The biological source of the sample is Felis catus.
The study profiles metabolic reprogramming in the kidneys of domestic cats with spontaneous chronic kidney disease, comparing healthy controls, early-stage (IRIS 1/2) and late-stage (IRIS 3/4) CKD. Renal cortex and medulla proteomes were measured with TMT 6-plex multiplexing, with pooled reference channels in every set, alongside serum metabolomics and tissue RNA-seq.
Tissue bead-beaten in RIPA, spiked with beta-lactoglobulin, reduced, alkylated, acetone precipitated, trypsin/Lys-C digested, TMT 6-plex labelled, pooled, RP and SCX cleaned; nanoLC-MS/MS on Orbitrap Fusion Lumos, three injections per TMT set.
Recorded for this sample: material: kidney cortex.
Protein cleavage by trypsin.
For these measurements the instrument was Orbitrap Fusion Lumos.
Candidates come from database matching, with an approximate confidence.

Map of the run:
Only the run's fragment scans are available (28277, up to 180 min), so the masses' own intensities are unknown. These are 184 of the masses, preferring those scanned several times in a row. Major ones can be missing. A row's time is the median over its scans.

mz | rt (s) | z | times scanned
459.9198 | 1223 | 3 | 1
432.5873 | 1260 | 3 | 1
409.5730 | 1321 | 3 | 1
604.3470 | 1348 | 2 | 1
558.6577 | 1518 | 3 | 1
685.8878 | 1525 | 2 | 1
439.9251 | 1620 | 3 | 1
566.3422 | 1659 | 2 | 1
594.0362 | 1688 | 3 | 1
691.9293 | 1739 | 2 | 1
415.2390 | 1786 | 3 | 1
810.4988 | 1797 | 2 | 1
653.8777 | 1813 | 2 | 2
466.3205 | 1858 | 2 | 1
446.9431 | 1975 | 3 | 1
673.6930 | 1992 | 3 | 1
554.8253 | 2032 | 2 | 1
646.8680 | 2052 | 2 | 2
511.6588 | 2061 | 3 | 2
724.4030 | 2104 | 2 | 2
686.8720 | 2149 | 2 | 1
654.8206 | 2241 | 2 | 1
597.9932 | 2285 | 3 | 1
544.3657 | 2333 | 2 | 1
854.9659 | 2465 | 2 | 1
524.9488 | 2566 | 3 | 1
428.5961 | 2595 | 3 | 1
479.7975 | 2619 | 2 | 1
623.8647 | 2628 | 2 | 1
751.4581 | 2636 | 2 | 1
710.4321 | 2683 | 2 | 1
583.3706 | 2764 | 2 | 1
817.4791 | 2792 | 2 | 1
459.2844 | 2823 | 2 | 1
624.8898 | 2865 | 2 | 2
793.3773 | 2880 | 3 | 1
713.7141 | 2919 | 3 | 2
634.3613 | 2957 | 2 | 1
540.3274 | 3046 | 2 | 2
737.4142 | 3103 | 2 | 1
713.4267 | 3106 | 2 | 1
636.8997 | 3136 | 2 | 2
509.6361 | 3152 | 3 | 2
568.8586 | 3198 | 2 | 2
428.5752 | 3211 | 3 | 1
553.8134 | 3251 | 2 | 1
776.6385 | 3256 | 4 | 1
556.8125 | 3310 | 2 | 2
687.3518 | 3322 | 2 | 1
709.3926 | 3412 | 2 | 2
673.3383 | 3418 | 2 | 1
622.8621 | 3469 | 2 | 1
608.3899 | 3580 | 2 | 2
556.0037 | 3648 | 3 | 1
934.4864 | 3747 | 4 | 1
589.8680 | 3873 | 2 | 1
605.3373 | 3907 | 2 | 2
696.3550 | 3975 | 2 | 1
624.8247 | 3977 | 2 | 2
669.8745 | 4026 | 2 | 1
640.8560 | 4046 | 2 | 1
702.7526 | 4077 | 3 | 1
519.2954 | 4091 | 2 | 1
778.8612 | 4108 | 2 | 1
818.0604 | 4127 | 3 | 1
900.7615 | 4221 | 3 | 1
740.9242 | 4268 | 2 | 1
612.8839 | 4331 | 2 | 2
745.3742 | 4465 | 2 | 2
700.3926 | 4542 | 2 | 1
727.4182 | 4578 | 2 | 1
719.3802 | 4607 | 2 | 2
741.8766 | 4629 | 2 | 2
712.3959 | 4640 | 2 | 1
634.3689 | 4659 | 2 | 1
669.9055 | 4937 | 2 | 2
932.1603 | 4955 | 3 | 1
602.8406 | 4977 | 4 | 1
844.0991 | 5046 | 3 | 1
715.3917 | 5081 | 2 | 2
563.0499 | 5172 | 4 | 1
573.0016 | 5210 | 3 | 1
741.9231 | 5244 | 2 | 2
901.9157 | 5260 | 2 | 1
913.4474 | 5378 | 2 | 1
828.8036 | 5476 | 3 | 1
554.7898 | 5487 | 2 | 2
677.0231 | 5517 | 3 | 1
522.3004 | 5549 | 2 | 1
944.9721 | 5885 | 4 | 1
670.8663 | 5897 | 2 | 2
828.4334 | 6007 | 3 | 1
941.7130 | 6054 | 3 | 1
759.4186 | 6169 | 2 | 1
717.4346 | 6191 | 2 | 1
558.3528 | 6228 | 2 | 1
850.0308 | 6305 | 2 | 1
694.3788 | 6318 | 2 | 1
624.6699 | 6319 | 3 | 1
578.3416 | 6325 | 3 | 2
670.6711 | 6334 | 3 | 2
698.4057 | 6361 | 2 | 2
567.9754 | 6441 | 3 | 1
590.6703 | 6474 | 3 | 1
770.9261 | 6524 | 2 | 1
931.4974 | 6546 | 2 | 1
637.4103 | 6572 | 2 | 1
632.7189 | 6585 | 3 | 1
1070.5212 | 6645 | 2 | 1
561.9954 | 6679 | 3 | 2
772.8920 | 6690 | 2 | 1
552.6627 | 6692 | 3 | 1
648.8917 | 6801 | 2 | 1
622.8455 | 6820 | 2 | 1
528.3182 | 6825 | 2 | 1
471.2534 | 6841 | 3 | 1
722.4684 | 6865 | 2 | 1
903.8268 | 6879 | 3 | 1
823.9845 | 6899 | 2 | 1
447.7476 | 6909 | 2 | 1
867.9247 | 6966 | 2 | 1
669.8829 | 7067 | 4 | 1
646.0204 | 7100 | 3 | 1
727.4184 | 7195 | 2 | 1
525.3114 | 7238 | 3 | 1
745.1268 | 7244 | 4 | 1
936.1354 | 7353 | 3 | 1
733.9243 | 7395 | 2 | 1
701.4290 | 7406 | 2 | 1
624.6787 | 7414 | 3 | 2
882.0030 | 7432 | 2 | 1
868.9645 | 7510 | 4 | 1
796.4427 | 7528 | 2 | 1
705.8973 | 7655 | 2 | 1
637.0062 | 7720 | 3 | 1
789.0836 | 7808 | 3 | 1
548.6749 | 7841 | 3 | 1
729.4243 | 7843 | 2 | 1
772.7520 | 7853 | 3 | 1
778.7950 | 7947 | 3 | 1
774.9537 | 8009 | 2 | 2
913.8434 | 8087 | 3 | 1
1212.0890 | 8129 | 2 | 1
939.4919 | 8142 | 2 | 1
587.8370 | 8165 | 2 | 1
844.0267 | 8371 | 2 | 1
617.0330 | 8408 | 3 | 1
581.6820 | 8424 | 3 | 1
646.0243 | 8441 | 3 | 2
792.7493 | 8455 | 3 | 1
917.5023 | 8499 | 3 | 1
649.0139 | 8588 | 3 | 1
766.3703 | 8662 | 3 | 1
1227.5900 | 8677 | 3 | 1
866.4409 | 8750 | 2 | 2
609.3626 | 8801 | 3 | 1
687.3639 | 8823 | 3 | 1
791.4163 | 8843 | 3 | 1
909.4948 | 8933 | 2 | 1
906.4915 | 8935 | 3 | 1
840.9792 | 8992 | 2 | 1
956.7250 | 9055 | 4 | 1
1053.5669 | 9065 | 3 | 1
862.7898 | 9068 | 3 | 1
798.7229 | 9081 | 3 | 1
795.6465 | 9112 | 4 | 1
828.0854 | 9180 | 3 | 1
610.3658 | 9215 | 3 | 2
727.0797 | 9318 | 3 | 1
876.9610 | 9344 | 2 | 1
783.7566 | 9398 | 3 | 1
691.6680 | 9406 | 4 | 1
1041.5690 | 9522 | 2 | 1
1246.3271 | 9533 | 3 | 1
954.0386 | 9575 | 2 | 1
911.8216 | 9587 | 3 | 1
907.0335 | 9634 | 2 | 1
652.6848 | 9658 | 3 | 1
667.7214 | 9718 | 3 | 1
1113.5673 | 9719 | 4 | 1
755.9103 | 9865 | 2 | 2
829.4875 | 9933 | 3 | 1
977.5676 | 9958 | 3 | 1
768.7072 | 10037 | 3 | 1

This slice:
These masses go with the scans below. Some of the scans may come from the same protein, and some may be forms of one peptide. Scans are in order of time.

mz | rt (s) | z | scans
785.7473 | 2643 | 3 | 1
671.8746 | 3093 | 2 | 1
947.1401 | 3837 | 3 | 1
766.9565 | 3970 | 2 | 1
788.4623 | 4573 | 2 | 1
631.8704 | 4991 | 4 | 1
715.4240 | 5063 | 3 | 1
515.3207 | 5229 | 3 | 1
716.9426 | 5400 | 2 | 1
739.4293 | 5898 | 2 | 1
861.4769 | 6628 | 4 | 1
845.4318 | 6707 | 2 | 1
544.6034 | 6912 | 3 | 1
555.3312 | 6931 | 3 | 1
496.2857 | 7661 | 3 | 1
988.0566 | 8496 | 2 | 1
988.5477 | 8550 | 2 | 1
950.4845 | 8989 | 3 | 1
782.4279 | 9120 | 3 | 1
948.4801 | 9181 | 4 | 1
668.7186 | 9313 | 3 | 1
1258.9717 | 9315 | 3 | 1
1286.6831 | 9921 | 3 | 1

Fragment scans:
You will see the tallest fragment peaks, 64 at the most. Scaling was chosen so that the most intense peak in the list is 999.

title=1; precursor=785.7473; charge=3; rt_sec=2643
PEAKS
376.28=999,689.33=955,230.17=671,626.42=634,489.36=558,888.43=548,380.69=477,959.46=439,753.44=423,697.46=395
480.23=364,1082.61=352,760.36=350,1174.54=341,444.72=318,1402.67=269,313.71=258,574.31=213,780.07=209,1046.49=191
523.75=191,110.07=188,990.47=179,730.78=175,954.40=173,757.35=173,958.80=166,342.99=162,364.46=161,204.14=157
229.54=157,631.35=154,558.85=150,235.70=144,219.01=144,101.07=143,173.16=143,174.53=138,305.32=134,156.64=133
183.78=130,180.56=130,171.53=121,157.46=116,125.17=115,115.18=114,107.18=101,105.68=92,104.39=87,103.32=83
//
Explained peaks: 101.07 [Imm-Q], 110.07 [Imm-H], 230.17 [whole tag], 313.71 [y3²⁺], 376.28 [y1], 489.36 [y2], 574.31 [b3], 626.42 [y3], 689.33 [b4], 697.46 [y4], 760.36 [b5], 780.07 [prec-NH3³⁺], 888.43 [b6], 959.46 [b7], 1046.49 [b8], 1082.61 [y7], 1174.54 [b9], 1402.67 [b11]
ID: (+229.16)-DTQDAQASQVEQQAHLK(+229.16)
Certainty: high, 99%
Also possible: none
Source protein: Ribosome receptor lysine/proline rich domain-containing protein (RRBP1, A0ABI7VW46)

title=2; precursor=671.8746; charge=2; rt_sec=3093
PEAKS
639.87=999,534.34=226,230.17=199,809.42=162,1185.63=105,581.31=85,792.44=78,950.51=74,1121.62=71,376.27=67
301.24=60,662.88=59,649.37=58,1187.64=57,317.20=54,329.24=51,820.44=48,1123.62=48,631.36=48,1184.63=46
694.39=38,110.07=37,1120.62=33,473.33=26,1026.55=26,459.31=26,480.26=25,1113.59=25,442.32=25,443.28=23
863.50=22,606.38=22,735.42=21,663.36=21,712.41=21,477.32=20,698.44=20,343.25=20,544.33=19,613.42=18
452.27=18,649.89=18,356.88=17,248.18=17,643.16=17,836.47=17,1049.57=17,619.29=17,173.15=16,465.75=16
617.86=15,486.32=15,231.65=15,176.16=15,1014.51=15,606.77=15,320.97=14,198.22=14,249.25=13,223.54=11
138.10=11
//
Explained peaks: 230.17 [whole tag], 301.24 [a1], 329.24 [b1], 376.27 [y1], 443.28 [b2], 459.31 [y2-CH4SO], 544.33 [b3], 606.38 [y3-CH4SO], 639.87 [prec-CH4SO²⁺], 662.88 [prec-H2O²⁺], 663.36 [prec-NH3²⁺], 735.42 [y4-CH4SO], 792.44 [a5], 820.44 [b5], 836.47 [y5-CH4SO], 950.51 [y6-CH4SO], 1014.51 [y6]
ID: (+229.16)-VNTEFM(+15.99)K(+229.16)
Certainty: fairly high, 90%
Also possible: none
Source protein: Tripeptidyl-peptidase 1 (TPP1, A0ABI7Z7Q4)

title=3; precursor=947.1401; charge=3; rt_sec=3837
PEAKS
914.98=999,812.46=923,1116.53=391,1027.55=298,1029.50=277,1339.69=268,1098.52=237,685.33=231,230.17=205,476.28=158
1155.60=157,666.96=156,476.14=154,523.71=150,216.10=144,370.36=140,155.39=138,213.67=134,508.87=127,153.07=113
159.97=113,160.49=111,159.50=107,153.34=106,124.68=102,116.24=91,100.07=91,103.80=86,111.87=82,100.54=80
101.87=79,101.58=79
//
Explained peaks: 216.10 [int QS], 230.17 [whole tag], 476.28 [y4], 685.33 [b4], 812.46 [y8], 1027.55 [y10], 1029.50 [b8], 1098.52 [b9-H2O], 1116.53 [b9], 1155.60 [y11], 1339.69 [y13]
ID: (+229.16)-DQPDGSSLSPAQSPSQSQPPAASTLR via the M+1 peak
Certainty: fairly high, 90%
Also possible: none
Source protein: PH domain-containing protein (MPRIP, A0ABI7YER9)

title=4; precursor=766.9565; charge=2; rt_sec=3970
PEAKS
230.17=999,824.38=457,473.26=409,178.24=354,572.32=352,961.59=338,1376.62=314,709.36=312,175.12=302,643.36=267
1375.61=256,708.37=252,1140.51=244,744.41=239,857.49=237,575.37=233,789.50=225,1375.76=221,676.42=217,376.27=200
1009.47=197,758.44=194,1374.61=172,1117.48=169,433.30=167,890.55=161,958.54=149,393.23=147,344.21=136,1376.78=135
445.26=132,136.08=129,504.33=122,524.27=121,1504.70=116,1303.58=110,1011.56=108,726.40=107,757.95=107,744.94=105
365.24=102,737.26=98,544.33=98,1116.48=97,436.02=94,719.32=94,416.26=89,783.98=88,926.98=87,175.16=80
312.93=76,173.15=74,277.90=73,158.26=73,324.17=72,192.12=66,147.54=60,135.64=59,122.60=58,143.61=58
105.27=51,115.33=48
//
Explained peaks: 230.17 [whole tag], 344.21 [b1], 376.27 [y1], 433.30 [y2], 445.26 [a2], 473.26 [b2], 504.33 [y3], 544.33 [a3], 572.32 [b3], 575.37 [y4], 643.36 [b4], 676.42 [y5], 726.40 [b5-H2O], 744.41 [b5], 757.95 [prec-H2O²⁺], 758.44 [prec-NH3²⁺], 789.50 [y6], 857.49 [b6], 890.55 [y7], 958.54 [b7], 961.59 [y8], 1011.56 [b8-H2O]
ID: (+229.16)-NEVATLTAAGK(+229.16)
Certainty: high, 99%
Also possible: none
Source protein: ATP synthase subunit gamma (ATP5F1C, A0ABI7YGW2)
Probably mixed in: (+229.16)-YMGQDYEQLR, charge 2, m/z 766.37; its peaks: 175.12 [y1], 416.26 [y3], 524.27 [b2], 708.37 [y5], 824.38 [b5], 1116.48 [b7]

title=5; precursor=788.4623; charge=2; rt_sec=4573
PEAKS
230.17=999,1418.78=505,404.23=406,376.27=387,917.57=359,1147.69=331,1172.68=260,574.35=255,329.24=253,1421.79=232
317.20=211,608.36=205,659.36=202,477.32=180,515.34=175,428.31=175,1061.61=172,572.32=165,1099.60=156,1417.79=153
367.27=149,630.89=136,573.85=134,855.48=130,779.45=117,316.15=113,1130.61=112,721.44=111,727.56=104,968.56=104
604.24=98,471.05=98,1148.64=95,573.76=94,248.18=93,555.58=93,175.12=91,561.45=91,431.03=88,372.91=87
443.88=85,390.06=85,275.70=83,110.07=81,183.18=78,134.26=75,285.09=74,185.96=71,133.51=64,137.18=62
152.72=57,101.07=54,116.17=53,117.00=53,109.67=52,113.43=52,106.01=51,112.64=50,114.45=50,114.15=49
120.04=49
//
Explained peaks: 230.17 [whole tag], 317.20 [b1], 376.27 [y1], 404.23 [b2], 477.32 [y2], 572.32 [b4], 608.36 [y3], 659.36 [b5], 721.44 [y4], 779.45 [prec-H2O²⁺], 855.48 [b7], 917.57 [y6], 968.56 [b8], 1099.60 [b9], 1172.68 [y9]
ID: (+229.16)-SSPASPVLMTK(+229.16)
Certainty: high, 99%
Also possible: none
Source protein: Solute carrier family 26 member 6 (A0ABI8ACV7)

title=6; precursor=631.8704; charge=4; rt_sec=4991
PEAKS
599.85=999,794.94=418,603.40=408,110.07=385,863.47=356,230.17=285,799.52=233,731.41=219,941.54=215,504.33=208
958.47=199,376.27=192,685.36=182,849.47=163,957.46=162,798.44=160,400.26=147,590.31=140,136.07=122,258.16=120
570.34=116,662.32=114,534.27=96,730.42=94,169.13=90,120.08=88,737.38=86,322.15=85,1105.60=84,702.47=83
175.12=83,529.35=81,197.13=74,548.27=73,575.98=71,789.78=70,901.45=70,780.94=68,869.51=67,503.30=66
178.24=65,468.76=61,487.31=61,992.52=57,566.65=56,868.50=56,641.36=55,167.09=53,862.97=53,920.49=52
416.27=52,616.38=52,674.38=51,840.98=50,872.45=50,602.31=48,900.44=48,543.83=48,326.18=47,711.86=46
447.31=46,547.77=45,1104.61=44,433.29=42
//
Explained peaks: 110.07 [Imm-H], 230.17 [whole tag], 376.27 [y1], 400.26 [y5²⁺], 487.31 [y2-NH3], 503.30 [b3], 504.33 [y2], 575.98 [b11³⁺], 603.40 [y3], 616.38 [b4], 641.36 [b13³⁺], 674.38 [b14³⁺], 702.47 [y4], 730.42 [b9²⁺], 731.41 [b5], 794.94 [b10²⁺], 799.52 [y5], 840.98 [y10²⁺], 863.47 [b11²⁺]
ID: (+229.16)-SSVLDLEEK(+229.16)EHPVVQK(+229.16)
Certainty: high, 99%
Also possible: none
Source protein: Interleukin-32 (IL32, A0ABI7WYN9)

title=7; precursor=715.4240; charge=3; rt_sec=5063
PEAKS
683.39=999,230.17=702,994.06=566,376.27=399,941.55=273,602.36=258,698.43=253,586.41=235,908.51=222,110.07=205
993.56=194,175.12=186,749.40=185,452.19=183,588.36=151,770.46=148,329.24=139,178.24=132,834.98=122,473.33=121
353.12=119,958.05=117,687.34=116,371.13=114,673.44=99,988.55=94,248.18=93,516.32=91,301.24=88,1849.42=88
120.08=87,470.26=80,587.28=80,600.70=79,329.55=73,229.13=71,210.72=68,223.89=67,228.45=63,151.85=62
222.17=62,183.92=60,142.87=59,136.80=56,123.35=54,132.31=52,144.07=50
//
Explained peaks: 120.08 [Imm-F], 230.17 [whole tag], 301.24 [a1], 329.24 [b1], 376.27 [y1], 586.41 [y3], 602.36 [b7²⁺], 698.43 [y8²⁺], 749.40 [b5], 770.46 [y10²⁺], 834.98 [y11²⁺], 908.51 [y12²⁺], 941.55 [y6]
ID: (+229.16)-VFEGSPK(+229.16)PEEPLK(+229.16)
Certainty: high, 98%
Also possible: none
Source protein: Neutral cholesterol ester hydrolase 1 (NCEH1, A0ABI7WPK8)

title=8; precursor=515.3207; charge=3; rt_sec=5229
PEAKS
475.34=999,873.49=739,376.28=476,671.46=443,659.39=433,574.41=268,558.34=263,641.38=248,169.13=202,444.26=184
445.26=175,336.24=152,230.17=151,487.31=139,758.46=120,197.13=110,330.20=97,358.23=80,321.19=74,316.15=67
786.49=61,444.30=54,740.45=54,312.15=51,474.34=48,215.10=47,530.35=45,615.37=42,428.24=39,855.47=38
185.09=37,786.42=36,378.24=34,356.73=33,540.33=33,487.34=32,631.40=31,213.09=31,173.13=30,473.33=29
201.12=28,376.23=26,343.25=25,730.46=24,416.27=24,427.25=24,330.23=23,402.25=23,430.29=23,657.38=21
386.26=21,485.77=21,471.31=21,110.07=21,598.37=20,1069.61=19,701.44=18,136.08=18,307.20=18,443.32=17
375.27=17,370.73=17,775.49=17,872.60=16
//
Explained peaks: 169.13 [int PV-CO], 173.13 [int SL-CO], 185.09 [int DP-CO], 197.13 [int PV], 201.12 [int SL], 213.09 [int DP], 215.10 [int VD], 230.17 [whole tag], 312.15 [int VDP], 316.15 [int TVD], 330.23 [a1], 336.24 [y4²⁺], 358.23 [b1], 376.28 [y1], 427.25 [b2-H2O], 445.26 [b2], 475.34 [y2], 530.35 [a3], 540.33 [b3-H2O], 558.34 [b3], 574.41 [y3], 631.40 [a4], 641.38 [b4-H2O], 659.39 [b4], 671.46 [y4], 730.46 [a5], 740.45 [b5-H2O], 758.46 [b5], 786.49 [y5], 855.47 [b6-H2O], 873.49 [b6], 1069.61 [b8]
ID: (+229.16)-QSLTVDPVVK(+229.16)
Certainty: high, 99%
Also possible: none
Source protein: Heat shock 70 kDa protein 4 (HSPA4, A0ABI7ZTF3)

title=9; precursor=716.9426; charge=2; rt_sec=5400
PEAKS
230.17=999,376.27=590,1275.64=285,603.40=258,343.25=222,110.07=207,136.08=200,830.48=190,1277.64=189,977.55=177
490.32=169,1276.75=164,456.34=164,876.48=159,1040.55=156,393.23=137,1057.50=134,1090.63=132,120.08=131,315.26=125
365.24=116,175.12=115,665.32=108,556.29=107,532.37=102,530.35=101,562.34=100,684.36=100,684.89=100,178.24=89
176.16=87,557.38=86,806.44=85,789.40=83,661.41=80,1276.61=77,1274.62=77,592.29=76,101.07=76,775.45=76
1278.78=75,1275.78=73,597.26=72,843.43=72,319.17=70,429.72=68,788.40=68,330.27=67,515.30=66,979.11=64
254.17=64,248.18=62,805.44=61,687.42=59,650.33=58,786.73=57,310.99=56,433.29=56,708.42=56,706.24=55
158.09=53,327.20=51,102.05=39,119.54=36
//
Explained peaks: 230.17 [whole tag], 315.26 [a1], 343.25 [b1], 376.27 [y1], 456.34 [b2], 490.32 [y2], 557.38 [b3], 603.40 [y3], 708.42 [prec-NH3²⁺], 775.45 [y5], 830.48 [b6], 876.48 [y6], 977.55 [y7], 1090.63 [y8]
ID: (+229.16)-ILTTGDINK(+229.16)
Certainty: high, 99%
Also possible: none
Source protein: EF-hand domain-containing protein (SLC25A24, A0ABI7Y9C3)

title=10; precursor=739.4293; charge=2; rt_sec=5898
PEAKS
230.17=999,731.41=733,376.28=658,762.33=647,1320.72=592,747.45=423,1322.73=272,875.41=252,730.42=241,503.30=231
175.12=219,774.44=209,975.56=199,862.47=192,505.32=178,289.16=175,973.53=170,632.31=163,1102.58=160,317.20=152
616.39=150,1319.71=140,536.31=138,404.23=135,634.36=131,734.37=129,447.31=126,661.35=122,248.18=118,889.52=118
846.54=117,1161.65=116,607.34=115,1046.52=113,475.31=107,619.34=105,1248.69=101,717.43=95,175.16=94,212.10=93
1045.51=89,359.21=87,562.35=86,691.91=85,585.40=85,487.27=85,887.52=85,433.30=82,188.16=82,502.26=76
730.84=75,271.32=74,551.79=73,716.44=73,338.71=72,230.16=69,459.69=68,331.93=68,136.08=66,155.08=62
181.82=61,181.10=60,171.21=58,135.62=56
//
Compared with scan 6, this peptide measures about 1046.61 Da lighter. Recurring here: that scan's b3, b4, b5 and y1.
Explained peaks: 230.17 [whole tag], 317.20 [b1], 376.28 [y1], 404.23 [b2], 475.31 [a3], 503.30 [b3], 505.32 [y2], 616.39 [b4], 634.36 [y3], 730.42 [prec-H2O²⁺], 731.41 [b5], 747.45 [y4], 862.47 [y5], 973.53 [b7], 975.56 [y6], 1102.58 [b8], 1161.65 [y8]
ID: (+229.16)-SSVLDLEEK(+229.16)
Certainty: high, 99%
Also possible: none
Source protein: Interleukin-32 (IL32, A0ABI7WYN9)

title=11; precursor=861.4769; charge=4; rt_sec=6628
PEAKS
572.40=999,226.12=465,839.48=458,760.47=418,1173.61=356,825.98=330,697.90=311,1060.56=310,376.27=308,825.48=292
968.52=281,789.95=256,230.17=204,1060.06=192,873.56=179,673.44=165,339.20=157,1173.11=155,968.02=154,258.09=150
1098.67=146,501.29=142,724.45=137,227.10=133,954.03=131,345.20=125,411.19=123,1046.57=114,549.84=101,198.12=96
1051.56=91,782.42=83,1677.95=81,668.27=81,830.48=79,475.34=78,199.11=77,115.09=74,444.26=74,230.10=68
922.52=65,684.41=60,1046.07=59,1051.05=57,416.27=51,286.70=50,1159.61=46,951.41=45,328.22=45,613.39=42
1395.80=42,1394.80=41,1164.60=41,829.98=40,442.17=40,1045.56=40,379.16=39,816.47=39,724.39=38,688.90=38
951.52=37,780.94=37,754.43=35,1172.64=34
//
Explained peaks: 198.12 [int PQ-CO], 199.11 [int TP], 226.12 [int PQ], 227.10 [int PE], 230.10 [int PC(+57.02)-CO], 230.17 [whole tag], 258.09 [int PC(+57.02)], 286.70 [y3²⁺], 328.22 [y4-H2O²⁺], 339.20 [int PQI], 345.20 [b1], 376.27 [y1], 411.19 [int PSPE], 416.27 [a2], 442.17 [int PC(+57.02)PS], 444.26 [b2], 475.34 [y2], 501.29 [b3], 549.84 [y8²⁺], 572.40 [y3], 613.39 [int PASK(+229.16)], 668.27 [int PC(+57.02)PSPE], 673.44 [y4], 688.90 [b10-H2O²⁺], 697.90 [b10²⁺], 754.43 [a6], 760.47 [y5], 780.94 [b12-H2O²⁺], 782.42 [b6], 789.95 [b12²⁺], 830.48 [b13-H2O²⁺], 839.48 [b13²⁺], 873.56 [y6], 968.02 [b15²⁺], 968.52 [b15²⁺ isotope], 1051.05 [b17-H2O²⁺], 1051.56 [b17-H2O²⁺ isotope], 1060.06 [b17²⁺], 1060.56 [b17²⁺ isotope], 1098.67 [y8], 1164.60 [b19-NH3²⁺], 1173.11 [b19²⁺], 1173.61 [b19²⁺ isotope], 1394.80 [b10], 1395.80 [b10 isotope], 1677.95 [b13]
ID: (+229.16)-DVGPPSPASK(+229.16)PSVPC(+57.02)PSPEPQISTPVK(+229.16)
Certainty: high, 99%
Also possible: none
Source protein: Dihydrolipoamide acetyltransferase component of pyruvate dehydrogenase complex (PDHX, A0ABI7YLK9)

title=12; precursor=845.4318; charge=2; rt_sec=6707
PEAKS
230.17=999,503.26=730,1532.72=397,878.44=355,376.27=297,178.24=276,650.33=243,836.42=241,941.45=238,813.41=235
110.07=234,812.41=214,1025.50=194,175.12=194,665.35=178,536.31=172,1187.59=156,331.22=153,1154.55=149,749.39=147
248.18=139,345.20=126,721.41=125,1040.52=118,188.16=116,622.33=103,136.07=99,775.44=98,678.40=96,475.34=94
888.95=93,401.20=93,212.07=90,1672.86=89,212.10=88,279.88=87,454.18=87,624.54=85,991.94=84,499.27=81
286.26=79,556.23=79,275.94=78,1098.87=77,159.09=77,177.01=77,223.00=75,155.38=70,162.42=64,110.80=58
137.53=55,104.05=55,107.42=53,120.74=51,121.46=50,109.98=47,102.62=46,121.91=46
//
Explained peaks: 230.17 [whole tag], 331.22 [b1], 376.27 [y1], 503.26 [b3], 536.31 [y2], 622.33 [a4], 650.33 [b4], 665.35 [y3], 721.41 [a5], 749.39 [b5], 812.41 [y4], 836.42 [prec-H2O²⁺], 878.44 [b6], 941.45 [y5], 1025.50 [b7], 1040.52 [y6], 1154.55 [b8], 1187.59 [y7]
ID: (+229.16)-TGDFVEFEC(+57.02)K(+229.16)
Certainty: high, 99%
Also possible: none
Source protein: Sushi domain-containing protein (CFHR5, A0ABI7W737)

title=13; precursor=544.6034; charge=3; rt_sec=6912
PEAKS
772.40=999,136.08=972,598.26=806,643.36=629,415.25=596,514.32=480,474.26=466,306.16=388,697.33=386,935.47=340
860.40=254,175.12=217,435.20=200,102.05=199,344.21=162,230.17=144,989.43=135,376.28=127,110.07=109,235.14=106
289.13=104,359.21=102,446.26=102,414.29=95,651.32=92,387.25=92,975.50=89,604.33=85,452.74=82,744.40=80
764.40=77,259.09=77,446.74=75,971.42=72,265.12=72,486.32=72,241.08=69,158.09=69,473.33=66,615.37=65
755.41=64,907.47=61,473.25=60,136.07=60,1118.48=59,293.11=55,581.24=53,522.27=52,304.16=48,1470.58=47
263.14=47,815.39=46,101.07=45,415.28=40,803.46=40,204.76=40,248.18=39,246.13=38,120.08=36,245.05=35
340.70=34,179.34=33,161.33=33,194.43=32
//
Explained peaks: 102.05 [Imm-E], 136.08 [Imm-Y], 158.09 [y1-NH3], 175.12 [y1], 230.17 [whole tag], 235.14 [int YV-CO], 241.08 [int EE-H2O], 259.09 [int EE], 263.14 [int YV], 265.12 [int EY-CO], 289.13 [y2-NH3], 293.11 [int EY], 306.16 [y2], 344.21 [b1], 387.25 [a2], 415.25 [b2], 435.20 [y3], 486.32 [a3], 514.32 [b3], 581.24 [y4-NH3], 598.26 [y4], 615.37 [a4], 643.36 [b4], 697.33 [y5], 744.40 [a5], 772.40 [b5], 860.40 [y6], 907.47 [a6], 935.47 [b6], 971.42 [y7-H2O], 989.43 [y7], 1118.48 [y8]
ID: (+229.16)-NAVEEYVYEMR
Certainty: high, 99%
Also possible: none
Source protein: Heat shock 70 kDa protein 4 (HSPA4, A0ABI7ZTF3)

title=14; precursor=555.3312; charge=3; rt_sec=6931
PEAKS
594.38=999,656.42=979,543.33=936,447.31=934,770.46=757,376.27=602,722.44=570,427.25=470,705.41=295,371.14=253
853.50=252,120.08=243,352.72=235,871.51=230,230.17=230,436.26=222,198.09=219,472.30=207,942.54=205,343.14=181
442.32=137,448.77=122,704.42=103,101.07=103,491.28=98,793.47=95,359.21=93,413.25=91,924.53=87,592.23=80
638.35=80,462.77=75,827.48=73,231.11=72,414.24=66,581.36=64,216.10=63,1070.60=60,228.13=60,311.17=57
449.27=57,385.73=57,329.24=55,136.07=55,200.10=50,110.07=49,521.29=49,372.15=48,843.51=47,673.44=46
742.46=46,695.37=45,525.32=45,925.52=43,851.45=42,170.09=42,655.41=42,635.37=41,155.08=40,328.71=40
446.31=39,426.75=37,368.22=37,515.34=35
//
Explained peaks: 101.07 [Imm-Q], 120.08 [Imm-F], 198.09 [int NT-H2O], 200.10 [int AQ], 216.10 [int NT], 228.13 [int LN], 230.17 [whole tag], 359.21 [b1], 376.27 [y1], 447.31 [y2], 472.30 [b2], 515.34 [a3], 525.32 [b3-H2O], 543.33 [b3], 594.38 [y3], 656.42 [b4], 704.42 [y4-H2O], 705.41 [y4-NH3], 722.44 [y4], 742.46 [a5], 770.46 [b5], 793.47 [y5], 843.51 [a6], 853.50 [b6-H2O], 871.51 [b6], 924.53 [b7-H2O], 925.52 [b7-NH3], 942.54 [b7], 1070.60 [b8]
ID: (+229.16)-ELALNTAQFAK(+229.16)
Certainty: high, 99%
Also possible: none
Source protein: Sorting nexin-1 (SNX1, A0ABI8A4Z1)

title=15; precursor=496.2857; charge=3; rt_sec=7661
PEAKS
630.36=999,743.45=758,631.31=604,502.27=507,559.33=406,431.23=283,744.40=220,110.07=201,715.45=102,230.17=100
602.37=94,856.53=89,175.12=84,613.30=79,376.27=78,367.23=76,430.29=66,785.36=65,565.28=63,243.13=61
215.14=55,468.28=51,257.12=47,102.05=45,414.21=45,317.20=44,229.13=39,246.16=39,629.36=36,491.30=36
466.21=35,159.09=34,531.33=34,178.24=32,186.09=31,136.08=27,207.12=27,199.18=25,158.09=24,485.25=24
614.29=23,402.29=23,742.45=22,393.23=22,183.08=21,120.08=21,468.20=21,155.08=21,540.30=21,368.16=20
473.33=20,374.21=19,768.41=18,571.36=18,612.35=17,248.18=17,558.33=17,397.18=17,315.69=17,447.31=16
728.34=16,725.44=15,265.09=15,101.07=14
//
Explained peaks: 101.07 [Imm-Q], 102.05 [Imm-E], 158.09 [y1-NH3], 175.12 [y1], 186.09 [int GQ], 215.14 [int IE-CO], 229.13 [y2-NH3], 230.17 [whole tag], 243.13 [int IE], 246.16 [y2], 257.12 [int AGQ], 317.20 [b1], 374.21 [y3], 402.29 [a2], 414.21 [y4-NH3], 430.29 [b2], 431.23 [y4], 485.25 [y5-NH3], 502.27 [y5], 531.33 [a3], 559.33 [b3], 602.37 [a4], 612.35 [b4-H2O], 613.30 [y6-H2O], 614.29 [y6-NH3], 630.36 [b4], 631.31 [y6], 715.45 [a5], 725.44 [b5-H2O], 743.45 [b5], 744.40 [y7], 856.53 [b6]
ID: (+229.16)-SIEALLEAGQAR
Certainty: high, 99%
Also possible: none
Source protein: Ribosome receptor lysine/proline rich domain-containing protein (RRBP1, A0ABI7VW46)

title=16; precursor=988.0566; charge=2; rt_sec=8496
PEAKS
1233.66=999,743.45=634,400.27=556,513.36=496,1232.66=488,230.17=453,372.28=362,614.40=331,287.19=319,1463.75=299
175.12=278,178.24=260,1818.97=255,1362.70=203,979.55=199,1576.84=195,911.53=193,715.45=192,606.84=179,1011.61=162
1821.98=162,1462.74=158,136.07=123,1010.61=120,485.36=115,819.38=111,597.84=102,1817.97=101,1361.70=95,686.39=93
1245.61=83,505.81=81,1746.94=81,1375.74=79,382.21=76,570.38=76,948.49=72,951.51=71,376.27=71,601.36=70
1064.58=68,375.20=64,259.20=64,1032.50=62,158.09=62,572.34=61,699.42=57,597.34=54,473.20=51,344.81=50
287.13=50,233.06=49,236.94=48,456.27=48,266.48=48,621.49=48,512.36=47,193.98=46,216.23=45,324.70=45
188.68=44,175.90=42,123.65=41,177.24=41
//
Explained peaks: 136.07 [Imm-Y], 158.09 [y1-NH3], 175.12 [y1], 230.17 [whole tag], 259.20 [a1], 287.13 [y2-NH3], 287.19 [b1], 372.28 [a2], 375.20 [y3], 382.21 [int PAVN], 400.27 [b2], 485.36 [a3], 513.36 [b3], 601.36 [y5], 614.40 [b4], 715.45 [a5], 743.45 [b5], 911.53 [b7], 948.49 [y8-NH3], 979.55 [prec-NH3²⁺], 1010.61 [b8], 1064.58 [y9], 1232.66 [y11], 1361.70 [y12], 1462.74 [y13]
ID: (+229.16)-GLLTEPAVNSYLLAER
Certainty: high, 99%
Also possible: none
Source protein: Protein-glutamine gamma-glutamyltransferase 2 (TGM2, A0ABI7XZM1)
Probably mixed in: (+229.16)-GSDC(+57.02)GIVNVNIPTSGAEIGGAFGGEK(+229.16), charge 3, m/z 988.84; its peaks: 376.27 [y1], 819.38 [b6], 951.51 [y8], 1032.50 [b8], 1245.61 [b10]

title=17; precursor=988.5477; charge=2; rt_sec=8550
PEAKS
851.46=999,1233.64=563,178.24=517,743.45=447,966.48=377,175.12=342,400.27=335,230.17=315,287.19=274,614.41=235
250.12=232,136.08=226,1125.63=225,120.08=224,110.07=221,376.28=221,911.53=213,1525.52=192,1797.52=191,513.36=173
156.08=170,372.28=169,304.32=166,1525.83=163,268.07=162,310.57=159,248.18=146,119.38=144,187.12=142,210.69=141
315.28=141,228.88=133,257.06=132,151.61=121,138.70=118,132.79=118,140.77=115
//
Against scan 16, the neutral mass is about 0.98 Da heavier. Recurring here: that scan's b1, b2, b3, b4, b5, b7 and y1. Moved by the same mass: scan 16's y11 to 1233.64.
Explained peaks: 136.08 [Imm-Y], 175.12 [y1], 230.17 [whole tag], 287.19 [b1], 372.28 [a2], 400.27 [b2], 513.36 [b3], 614.41 [b4], 743.45 [b5], 851.46 [y7], 911.53 [b7], 966.48 [y8], 1125.63 [b9], 1233.64 [y11]
ID: (+229.16)-GLLTEPAVN(+0.98)SYLLAER
Certainty: high, 99%
Also possible: none
Source protein: Protein-glutamine gamma-glutamyltransferase 2 (TGM2, A0ABI7XZM1)

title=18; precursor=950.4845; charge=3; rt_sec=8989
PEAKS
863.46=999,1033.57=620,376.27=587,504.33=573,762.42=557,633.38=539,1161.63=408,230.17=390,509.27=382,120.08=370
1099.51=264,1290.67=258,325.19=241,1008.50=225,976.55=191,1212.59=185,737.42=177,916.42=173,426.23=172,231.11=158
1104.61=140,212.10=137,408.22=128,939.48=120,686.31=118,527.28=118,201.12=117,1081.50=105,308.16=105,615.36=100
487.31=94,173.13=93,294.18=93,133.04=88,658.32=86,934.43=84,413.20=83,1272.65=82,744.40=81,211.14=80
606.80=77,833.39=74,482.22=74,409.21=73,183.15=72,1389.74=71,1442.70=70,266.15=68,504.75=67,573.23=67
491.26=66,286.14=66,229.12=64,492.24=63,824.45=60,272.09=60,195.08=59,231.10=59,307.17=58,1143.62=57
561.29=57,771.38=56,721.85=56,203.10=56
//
Explained peaks: 120.08 [Imm-F], 133.04 [Imm-C(cam)], 173.13 [int LS-CO], 183.15 [int PL-CO], 195.08 [b2-NH3], 201.12 [int LS], 203.10 [int TT], 211.14 [int PL], 212.10 [b2], 229.12 [int VE], 230.17 [whole tag], 231.10 [int TE], 286.14 [int VEG], 307.17 [b3-H2O], 308.16 [b3-NH3], 325.19 [b3], 376.27 [y1], 408.22 [b4-H2O], 409.21 [b4-NH3], 413.20 [int PLSD], 426.23 [b4], 487.31 [y2-NH3], 504.33 [y2], 509.27 [b5-H2O], 527.28 [b5], 573.23 [int PLSDC(+57.02)], 615.36 [y3-H2O], 633.38 [y3], 686.31 [int PLSDC(+57.02)I], 737.42 [b7], 744.40 [y4-H2O], 762.42 [y4], 824.45 [b8], 863.46 [y5], 939.48 [b9], 976.55 [y6], 1033.57 [y7], 1081.50 [b10-H2O], 1099.51 [b10], 1104.61 [y8], 1143.62 [y9-H2O], 1161.63 [y9], 1212.59 [b11], 1272.65 [y10-H2O], 1290.67 [y10], 1389.74 [y11], 1442.70 [b13-H2O]
ID: NPLTTPLSDC(+57.02)IFTVEGAGLTEEQK(+229.16)
Certainty: high, 99%
Also possible: none
Source protein: Protein-glutamine gamma-glutamyltransferase 2 (TGM2, A0ABI7XZM1)

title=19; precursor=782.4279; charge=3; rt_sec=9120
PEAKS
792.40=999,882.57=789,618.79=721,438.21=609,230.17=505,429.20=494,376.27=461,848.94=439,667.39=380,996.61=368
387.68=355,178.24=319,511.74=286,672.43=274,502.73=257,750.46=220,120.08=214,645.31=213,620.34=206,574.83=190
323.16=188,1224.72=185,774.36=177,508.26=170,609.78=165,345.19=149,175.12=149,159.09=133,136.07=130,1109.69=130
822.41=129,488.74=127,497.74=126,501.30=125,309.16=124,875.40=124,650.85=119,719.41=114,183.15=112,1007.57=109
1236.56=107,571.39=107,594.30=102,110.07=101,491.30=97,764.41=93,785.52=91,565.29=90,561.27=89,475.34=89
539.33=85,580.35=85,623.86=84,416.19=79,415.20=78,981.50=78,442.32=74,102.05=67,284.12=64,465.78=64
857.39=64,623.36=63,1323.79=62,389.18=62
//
Explained peaks: 102.05 [Imm-E], 110.07 [Imm-H], 120.08 [Imm-F], 136.07 [Imm-Y], 175.12 [y1], 230.17 [whole tag], 323.16 [b3²⁺], 345.19 [b1], 387.68 [b4²⁺], 429.20 [b5-H2O²⁺], 438.21 [b5²⁺], 502.73 [b6-H2O²⁺], 508.26 [b2], 511.74 [b6²⁺], 561.27 [b7²⁺], 571.39 [y5], 609.78 [b8-H2O²⁺], 618.79 [b8²⁺], 645.31 [b3], 672.43 [y6], 774.36 [b4], 785.52 [y7], 857.39 [b5-H2O], 875.40 [b5], 882.57 [y8], 996.61 [y9], 1109.69 [y10], 1224.72 [y11], 1236.56 [b8], 1323.79 [y12]
ID: (+229.16)-DYHETFVDINPLTGIILR
Certainty: high, 99%
Also possible: none
Source protein: Scavenger receptor class B member 2 (SCARB2, A0ABI7YPN9)

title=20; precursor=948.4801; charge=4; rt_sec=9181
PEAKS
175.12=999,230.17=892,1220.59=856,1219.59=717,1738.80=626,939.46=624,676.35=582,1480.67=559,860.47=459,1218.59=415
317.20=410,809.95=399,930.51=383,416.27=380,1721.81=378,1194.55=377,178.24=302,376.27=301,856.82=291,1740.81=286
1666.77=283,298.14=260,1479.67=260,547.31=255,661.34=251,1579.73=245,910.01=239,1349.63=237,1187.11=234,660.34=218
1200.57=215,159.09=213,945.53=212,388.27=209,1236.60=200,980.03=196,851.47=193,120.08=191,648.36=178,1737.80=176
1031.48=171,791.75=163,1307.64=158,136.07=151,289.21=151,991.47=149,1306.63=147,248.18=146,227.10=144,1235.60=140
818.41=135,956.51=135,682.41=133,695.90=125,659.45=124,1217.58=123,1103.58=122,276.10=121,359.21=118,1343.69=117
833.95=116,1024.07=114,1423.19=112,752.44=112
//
Explained peaks: 120.08 [Imm-F], 136.07 [Imm-Y], 175.12 [y1], 230.17 [whole tag], 695.90 [b8²⁺], 752.44 [b9²⁺], 809.95 [b10²⁺], 851.47 [b11-H2O²⁺], 860.47 [b11²⁺], 910.01 [b12²⁺], 945.53 [b13²⁺], 980.03 [b14-H2O²⁺], 1031.48 [y9], 1194.55 [y10]
ID: (+229.16)-TEEK(+229.16)PIFSLDTVASAESM(+15.99)SVYDDIDADVLR
Certainty: fairly high, 90%
Also possible: none
Source protein: ATP synthase subunit gamma (ATP5F1C, A0ABI7YGW2)
Probably mixed in: (+229.16)-SVMEPMSLEAWLDR, charge 2, m/z 946.98; its peaks: 416.27 [b2], 547.31 [b3], 660.34 [y5], 676.35 [b4], 991.47 [b7], 1217.58 [y10]

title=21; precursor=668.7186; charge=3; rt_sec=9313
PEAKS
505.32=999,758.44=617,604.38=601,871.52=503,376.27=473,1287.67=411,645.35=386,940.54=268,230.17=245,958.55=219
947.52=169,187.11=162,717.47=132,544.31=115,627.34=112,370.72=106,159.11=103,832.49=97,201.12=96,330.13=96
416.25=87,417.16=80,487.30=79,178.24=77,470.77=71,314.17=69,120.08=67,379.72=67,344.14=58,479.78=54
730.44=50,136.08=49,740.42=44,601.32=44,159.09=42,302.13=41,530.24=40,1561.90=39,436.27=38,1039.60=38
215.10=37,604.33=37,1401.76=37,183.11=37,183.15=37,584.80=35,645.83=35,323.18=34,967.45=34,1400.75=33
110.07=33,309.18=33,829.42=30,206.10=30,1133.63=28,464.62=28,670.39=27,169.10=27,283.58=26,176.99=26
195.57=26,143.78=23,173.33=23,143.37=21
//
Explained peaks: 159.09 [Imm-W], 159.11 [int SV-CO], 169.10 [int SV-H2O], 183.11 [int LS-H2O], 187.11 [int SV], 201.12 [int LS], 215.10 [int VD], 230.17 [whole tag], 302.13 [int SVD], 330.13 [int VDD], 344.14 [int DDL], 376.27 [y1], 416.25 [b1], 417.16 [int SVDD], 487.30 [y2-H2O], 505.32 [y2], 544.31 [b2], 604.38 [y3], 627.34 [b3-H2O], 645.35 [b3], 717.47 [y4], 730.44 [a4], 740.42 [b4-H2O], 758.44 [b4], 832.49 [y5], 871.52 [b5], 940.54 [b6-H2O], 947.52 [y6], 958.55 [b6], 1133.63 [y8], 1287.67 [b9], 1400.75 [b10], 1401.76 [b10 isotope]
ID: (+229.16)-WQTLLSVDDLVEK(+229.16)
Certainty: high, 99%
Also possible: none
Source protein: N-acetylglucosamine-6-sulfatase (GNS, A0ABI7XYQ8)

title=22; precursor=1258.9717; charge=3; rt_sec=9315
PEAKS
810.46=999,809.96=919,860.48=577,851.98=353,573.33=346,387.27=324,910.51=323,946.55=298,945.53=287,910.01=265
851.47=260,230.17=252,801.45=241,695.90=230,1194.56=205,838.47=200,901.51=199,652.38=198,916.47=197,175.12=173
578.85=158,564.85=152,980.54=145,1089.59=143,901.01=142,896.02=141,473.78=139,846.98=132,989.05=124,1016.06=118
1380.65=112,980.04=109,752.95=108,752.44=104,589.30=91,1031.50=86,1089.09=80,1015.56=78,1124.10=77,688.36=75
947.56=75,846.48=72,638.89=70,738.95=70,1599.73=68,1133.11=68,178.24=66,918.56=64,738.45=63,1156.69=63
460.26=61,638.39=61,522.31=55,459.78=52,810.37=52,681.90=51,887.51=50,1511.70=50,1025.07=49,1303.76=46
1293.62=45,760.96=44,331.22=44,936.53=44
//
Relative to scan 20, the neutral mass is about 16.00 Da lighter. Recurring here: scan 20's b9²⁺, b10²⁺, b11²⁺, b12²⁺, b13²⁺, y1, y9 and y10.
Explained peaks: 175.12 [y1], 230.17 [whole tag], 331.22 [b1], 387.27 [y3], 460.26 [b2], 473.78 [b4²⁺], 522.31 [b5²⁺], 573.33 [y5], 578.85 [b6²⁺], 589.30 [b3], 652.38 [b7²⁺], 688.36 [y6], 695.90 [b8²⁺], 752.44 [b9²⁺], 752.95 [b9²⁺ isotope], 801.45 [y7], 809.96 [b10²⁺], 810.46 [b10²⁺ isotope], 851.47 [b11-H2O²⁺], 851.98 [b11-H2O²⁺ isotope], 860.48 [b11²⁺], 901.01 [b12-H2O²⁺], 901.51 [b12-NH3²⁺], 910.01 [b12²⁺], 910.51 [b12²⁺ isotope], 916.47 [y8], 936.53 [b13-H2O²⁺], 945.53 [b13²⁺], 980.04 [b14-H2O²⁺], 980.54 [b14-NH3²⁺], 989.05 [b14²⁺], 1015.56 [b15-H2O²⁺], 1016.06 [b15-NH3²⁺], 1031.50 [y9], 1089.09 [b16²⁺], 1089.59 [b16²⁺ isotope], 1156.69 [b6], 1194.56 [y10], 1293.62 [y11], 1303.76 [b7], 1380.65 [y12], 1511.70 [y13]
ID: (+229.16)-TEEK(+229.16)PIFSLDTVASAESMSVYDDIDADVLR
Certainty: high, 99%
Also possible: none
Source protein: ATP synthase subunit gamma (ATP5F1C, A0ABI7YGW2)

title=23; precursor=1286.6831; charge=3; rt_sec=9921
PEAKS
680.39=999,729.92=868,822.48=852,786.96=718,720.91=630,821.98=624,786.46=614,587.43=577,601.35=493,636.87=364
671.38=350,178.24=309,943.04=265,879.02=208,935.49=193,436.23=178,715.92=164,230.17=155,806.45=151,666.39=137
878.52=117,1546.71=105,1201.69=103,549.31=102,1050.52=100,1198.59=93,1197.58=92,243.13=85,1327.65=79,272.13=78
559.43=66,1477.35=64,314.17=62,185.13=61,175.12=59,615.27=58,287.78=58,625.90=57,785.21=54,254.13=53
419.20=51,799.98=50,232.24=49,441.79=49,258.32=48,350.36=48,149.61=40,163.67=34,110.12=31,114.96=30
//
Explained peaks: 175.12 [y1], 185.13 [int IA], 230.17 [whole tag], 243.13 [int LE], 272.13 [y2-NH3], 314.17 [int ALE], 419.20 [y3-NH3], 436.23 [y3], 441.79 [b4²⁺], 549.31 [y4], 559.43 [a1], 587.43 [b1], 601.35 [b7²⁺], 615.27 [int PPTFGD], 636.87 [b8²⁺], 671.38 [b9-H2O²⁺], 680.39 [b9²⁺], 720.91 [b10-H2O²⁺], 729.92 [b10²⁺], 786.46 [b11²⁺], 786.96 [b11²⁺ isotope], 806.45 [y7], 821.98 [b12²⁺], 822.48 [b12²⁺ isotope], 878.52 [b13²⁺], 879.02 [b13²⁺ isotope], 935.49 [y8], 943.04 [b14²⁺], 1050.52 [y9], 1197.58 [y10], 1198.59 [y10 isotope], 1201.69 [b7], 1546.71 [y13]
ID: (+229.16)-K(+229.16)PPTFGDASVIALELLNSGYEFDEGSIIFNR
Certainty: high, 99%
Also possible: none
Source protein: ATP synthase subunit gamma (ATP5F1C, A0ABI7YGW2)

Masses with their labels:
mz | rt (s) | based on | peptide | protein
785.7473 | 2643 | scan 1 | (+229.16)-DTQDAQASQVEQQAHLK(+229.16) | RRBP1
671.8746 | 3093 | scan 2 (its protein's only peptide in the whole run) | (+229.16)-VNTEFM(+15.99)K(+229.16) | TPP1 (rests on one peptide)
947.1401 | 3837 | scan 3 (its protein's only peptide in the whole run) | (+229.16)-DQPDGSSLSPAQSPSQSQPPAASTLR via the M+1 peak | MPRIP (rests on one peptide)
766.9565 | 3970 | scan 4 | (+229.16)-NEVATLTAAGK(+229.16) | ATP5F1C
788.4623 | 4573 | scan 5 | (+229.16)-SSPASPVLMTK(+229.16) | Solute carrier family 26 member 6 (A0ABI8ACV7)
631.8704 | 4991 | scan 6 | (+229.16)-SSVLDLEEK(+229.16)EHPVVQK(+229.16) | IL32
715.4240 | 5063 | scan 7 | (+229.16)-VFEGSPK(+229.16)PEEPLK(+229.16) | NCEH1
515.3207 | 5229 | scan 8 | (+229.16)-QSLTVDPVVK(+229.16) | HSPA4
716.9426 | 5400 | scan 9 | (+229.16)-ILTTGDINK(+229.16) | SLC25A24
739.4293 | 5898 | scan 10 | (+229.16)-SSVLDLEEK(+229.16) | IL32
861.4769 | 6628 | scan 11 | (+229.16)-DVGPPSPASK(+229.16)PSVPC(+57.02)PSPEPQISTPVK(+229.16) | PDHX
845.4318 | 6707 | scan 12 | (+229.16)-TGDFVEFEC(+57.02)K(+229.16) | CFHR5
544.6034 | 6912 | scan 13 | (+229.16)-NAVEEYVYEMR | HSPA4
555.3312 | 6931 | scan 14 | (+229.16)-ELALNTAQFAK(+229.16) | SNX1
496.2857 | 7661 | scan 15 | (+229.16)-SIEALLEAGQAR | RRBP1
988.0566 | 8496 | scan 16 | (+229.16)-GLLTEPAVNSYLLAER | TGM2
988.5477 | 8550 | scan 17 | (+229.16)-GLLTEPAVN(+0.98)SYLLAER | TGM2
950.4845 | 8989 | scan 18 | NPLTTPLSDC(+57.02)IFTVEGAGLTEEQK(+229.16) | TGM2
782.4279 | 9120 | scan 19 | (+229.16)-DYHETFVDINPLTGIILR | SCARB2
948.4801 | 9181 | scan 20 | (+229.16)-TEEK(+229.16)PIFSLDTVASAESM(+15.99)SVYDDIDADVLR | ATP5F1C
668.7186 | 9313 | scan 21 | (+229.16)-WQTLLSVDDLVEK(+229.16) | GNS
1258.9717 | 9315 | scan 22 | (+229.16)-TEEK(+229.16)PIFSLDTVASAESMSVYDDIDADVLR | ATP5F1C
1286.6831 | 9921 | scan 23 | (+229.16)-K(+229.16)PPTFGDASVIALELLNSGYEFDEGSIIFNR | ATP5F1C

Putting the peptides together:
- Scans 1 and 15: 2 peptides of Ribosome receptor lysine/proline rich domain-containing protein (RRBP1, A0ABI7VW46). These scans cover residues 1026-1054 of its 1474 residues.
- Scans 4, 20, 22 and 23: 3 peptides of ATP synthase subunit gamma (ATP5F1C, A0ABI7YGW2). These scans cover residues 116-126, 159-189 and 198-227 of its 298 residues.
- Scans 6 and 10: 2 peptides of Interleukin-32 (IL32, A0ABI7WYN9). These scans cover residues 166-181 of its 251 residues.
- Scans 8 and 13: 2 peptides of Heat shock 70 kDa protein 4 (HSPA4, A0ABI7ZTF3). These scans cover residues 637-647 and 773-782 of its 858 residues.
- Scans 16, 17 and 18: 2 peptides of Protein-glutamine gamma-glutamyltransferase 2 (TGM2, A0ABI7XZM1). These scans cover residues 668-683 and 714-737 of its 790 residues.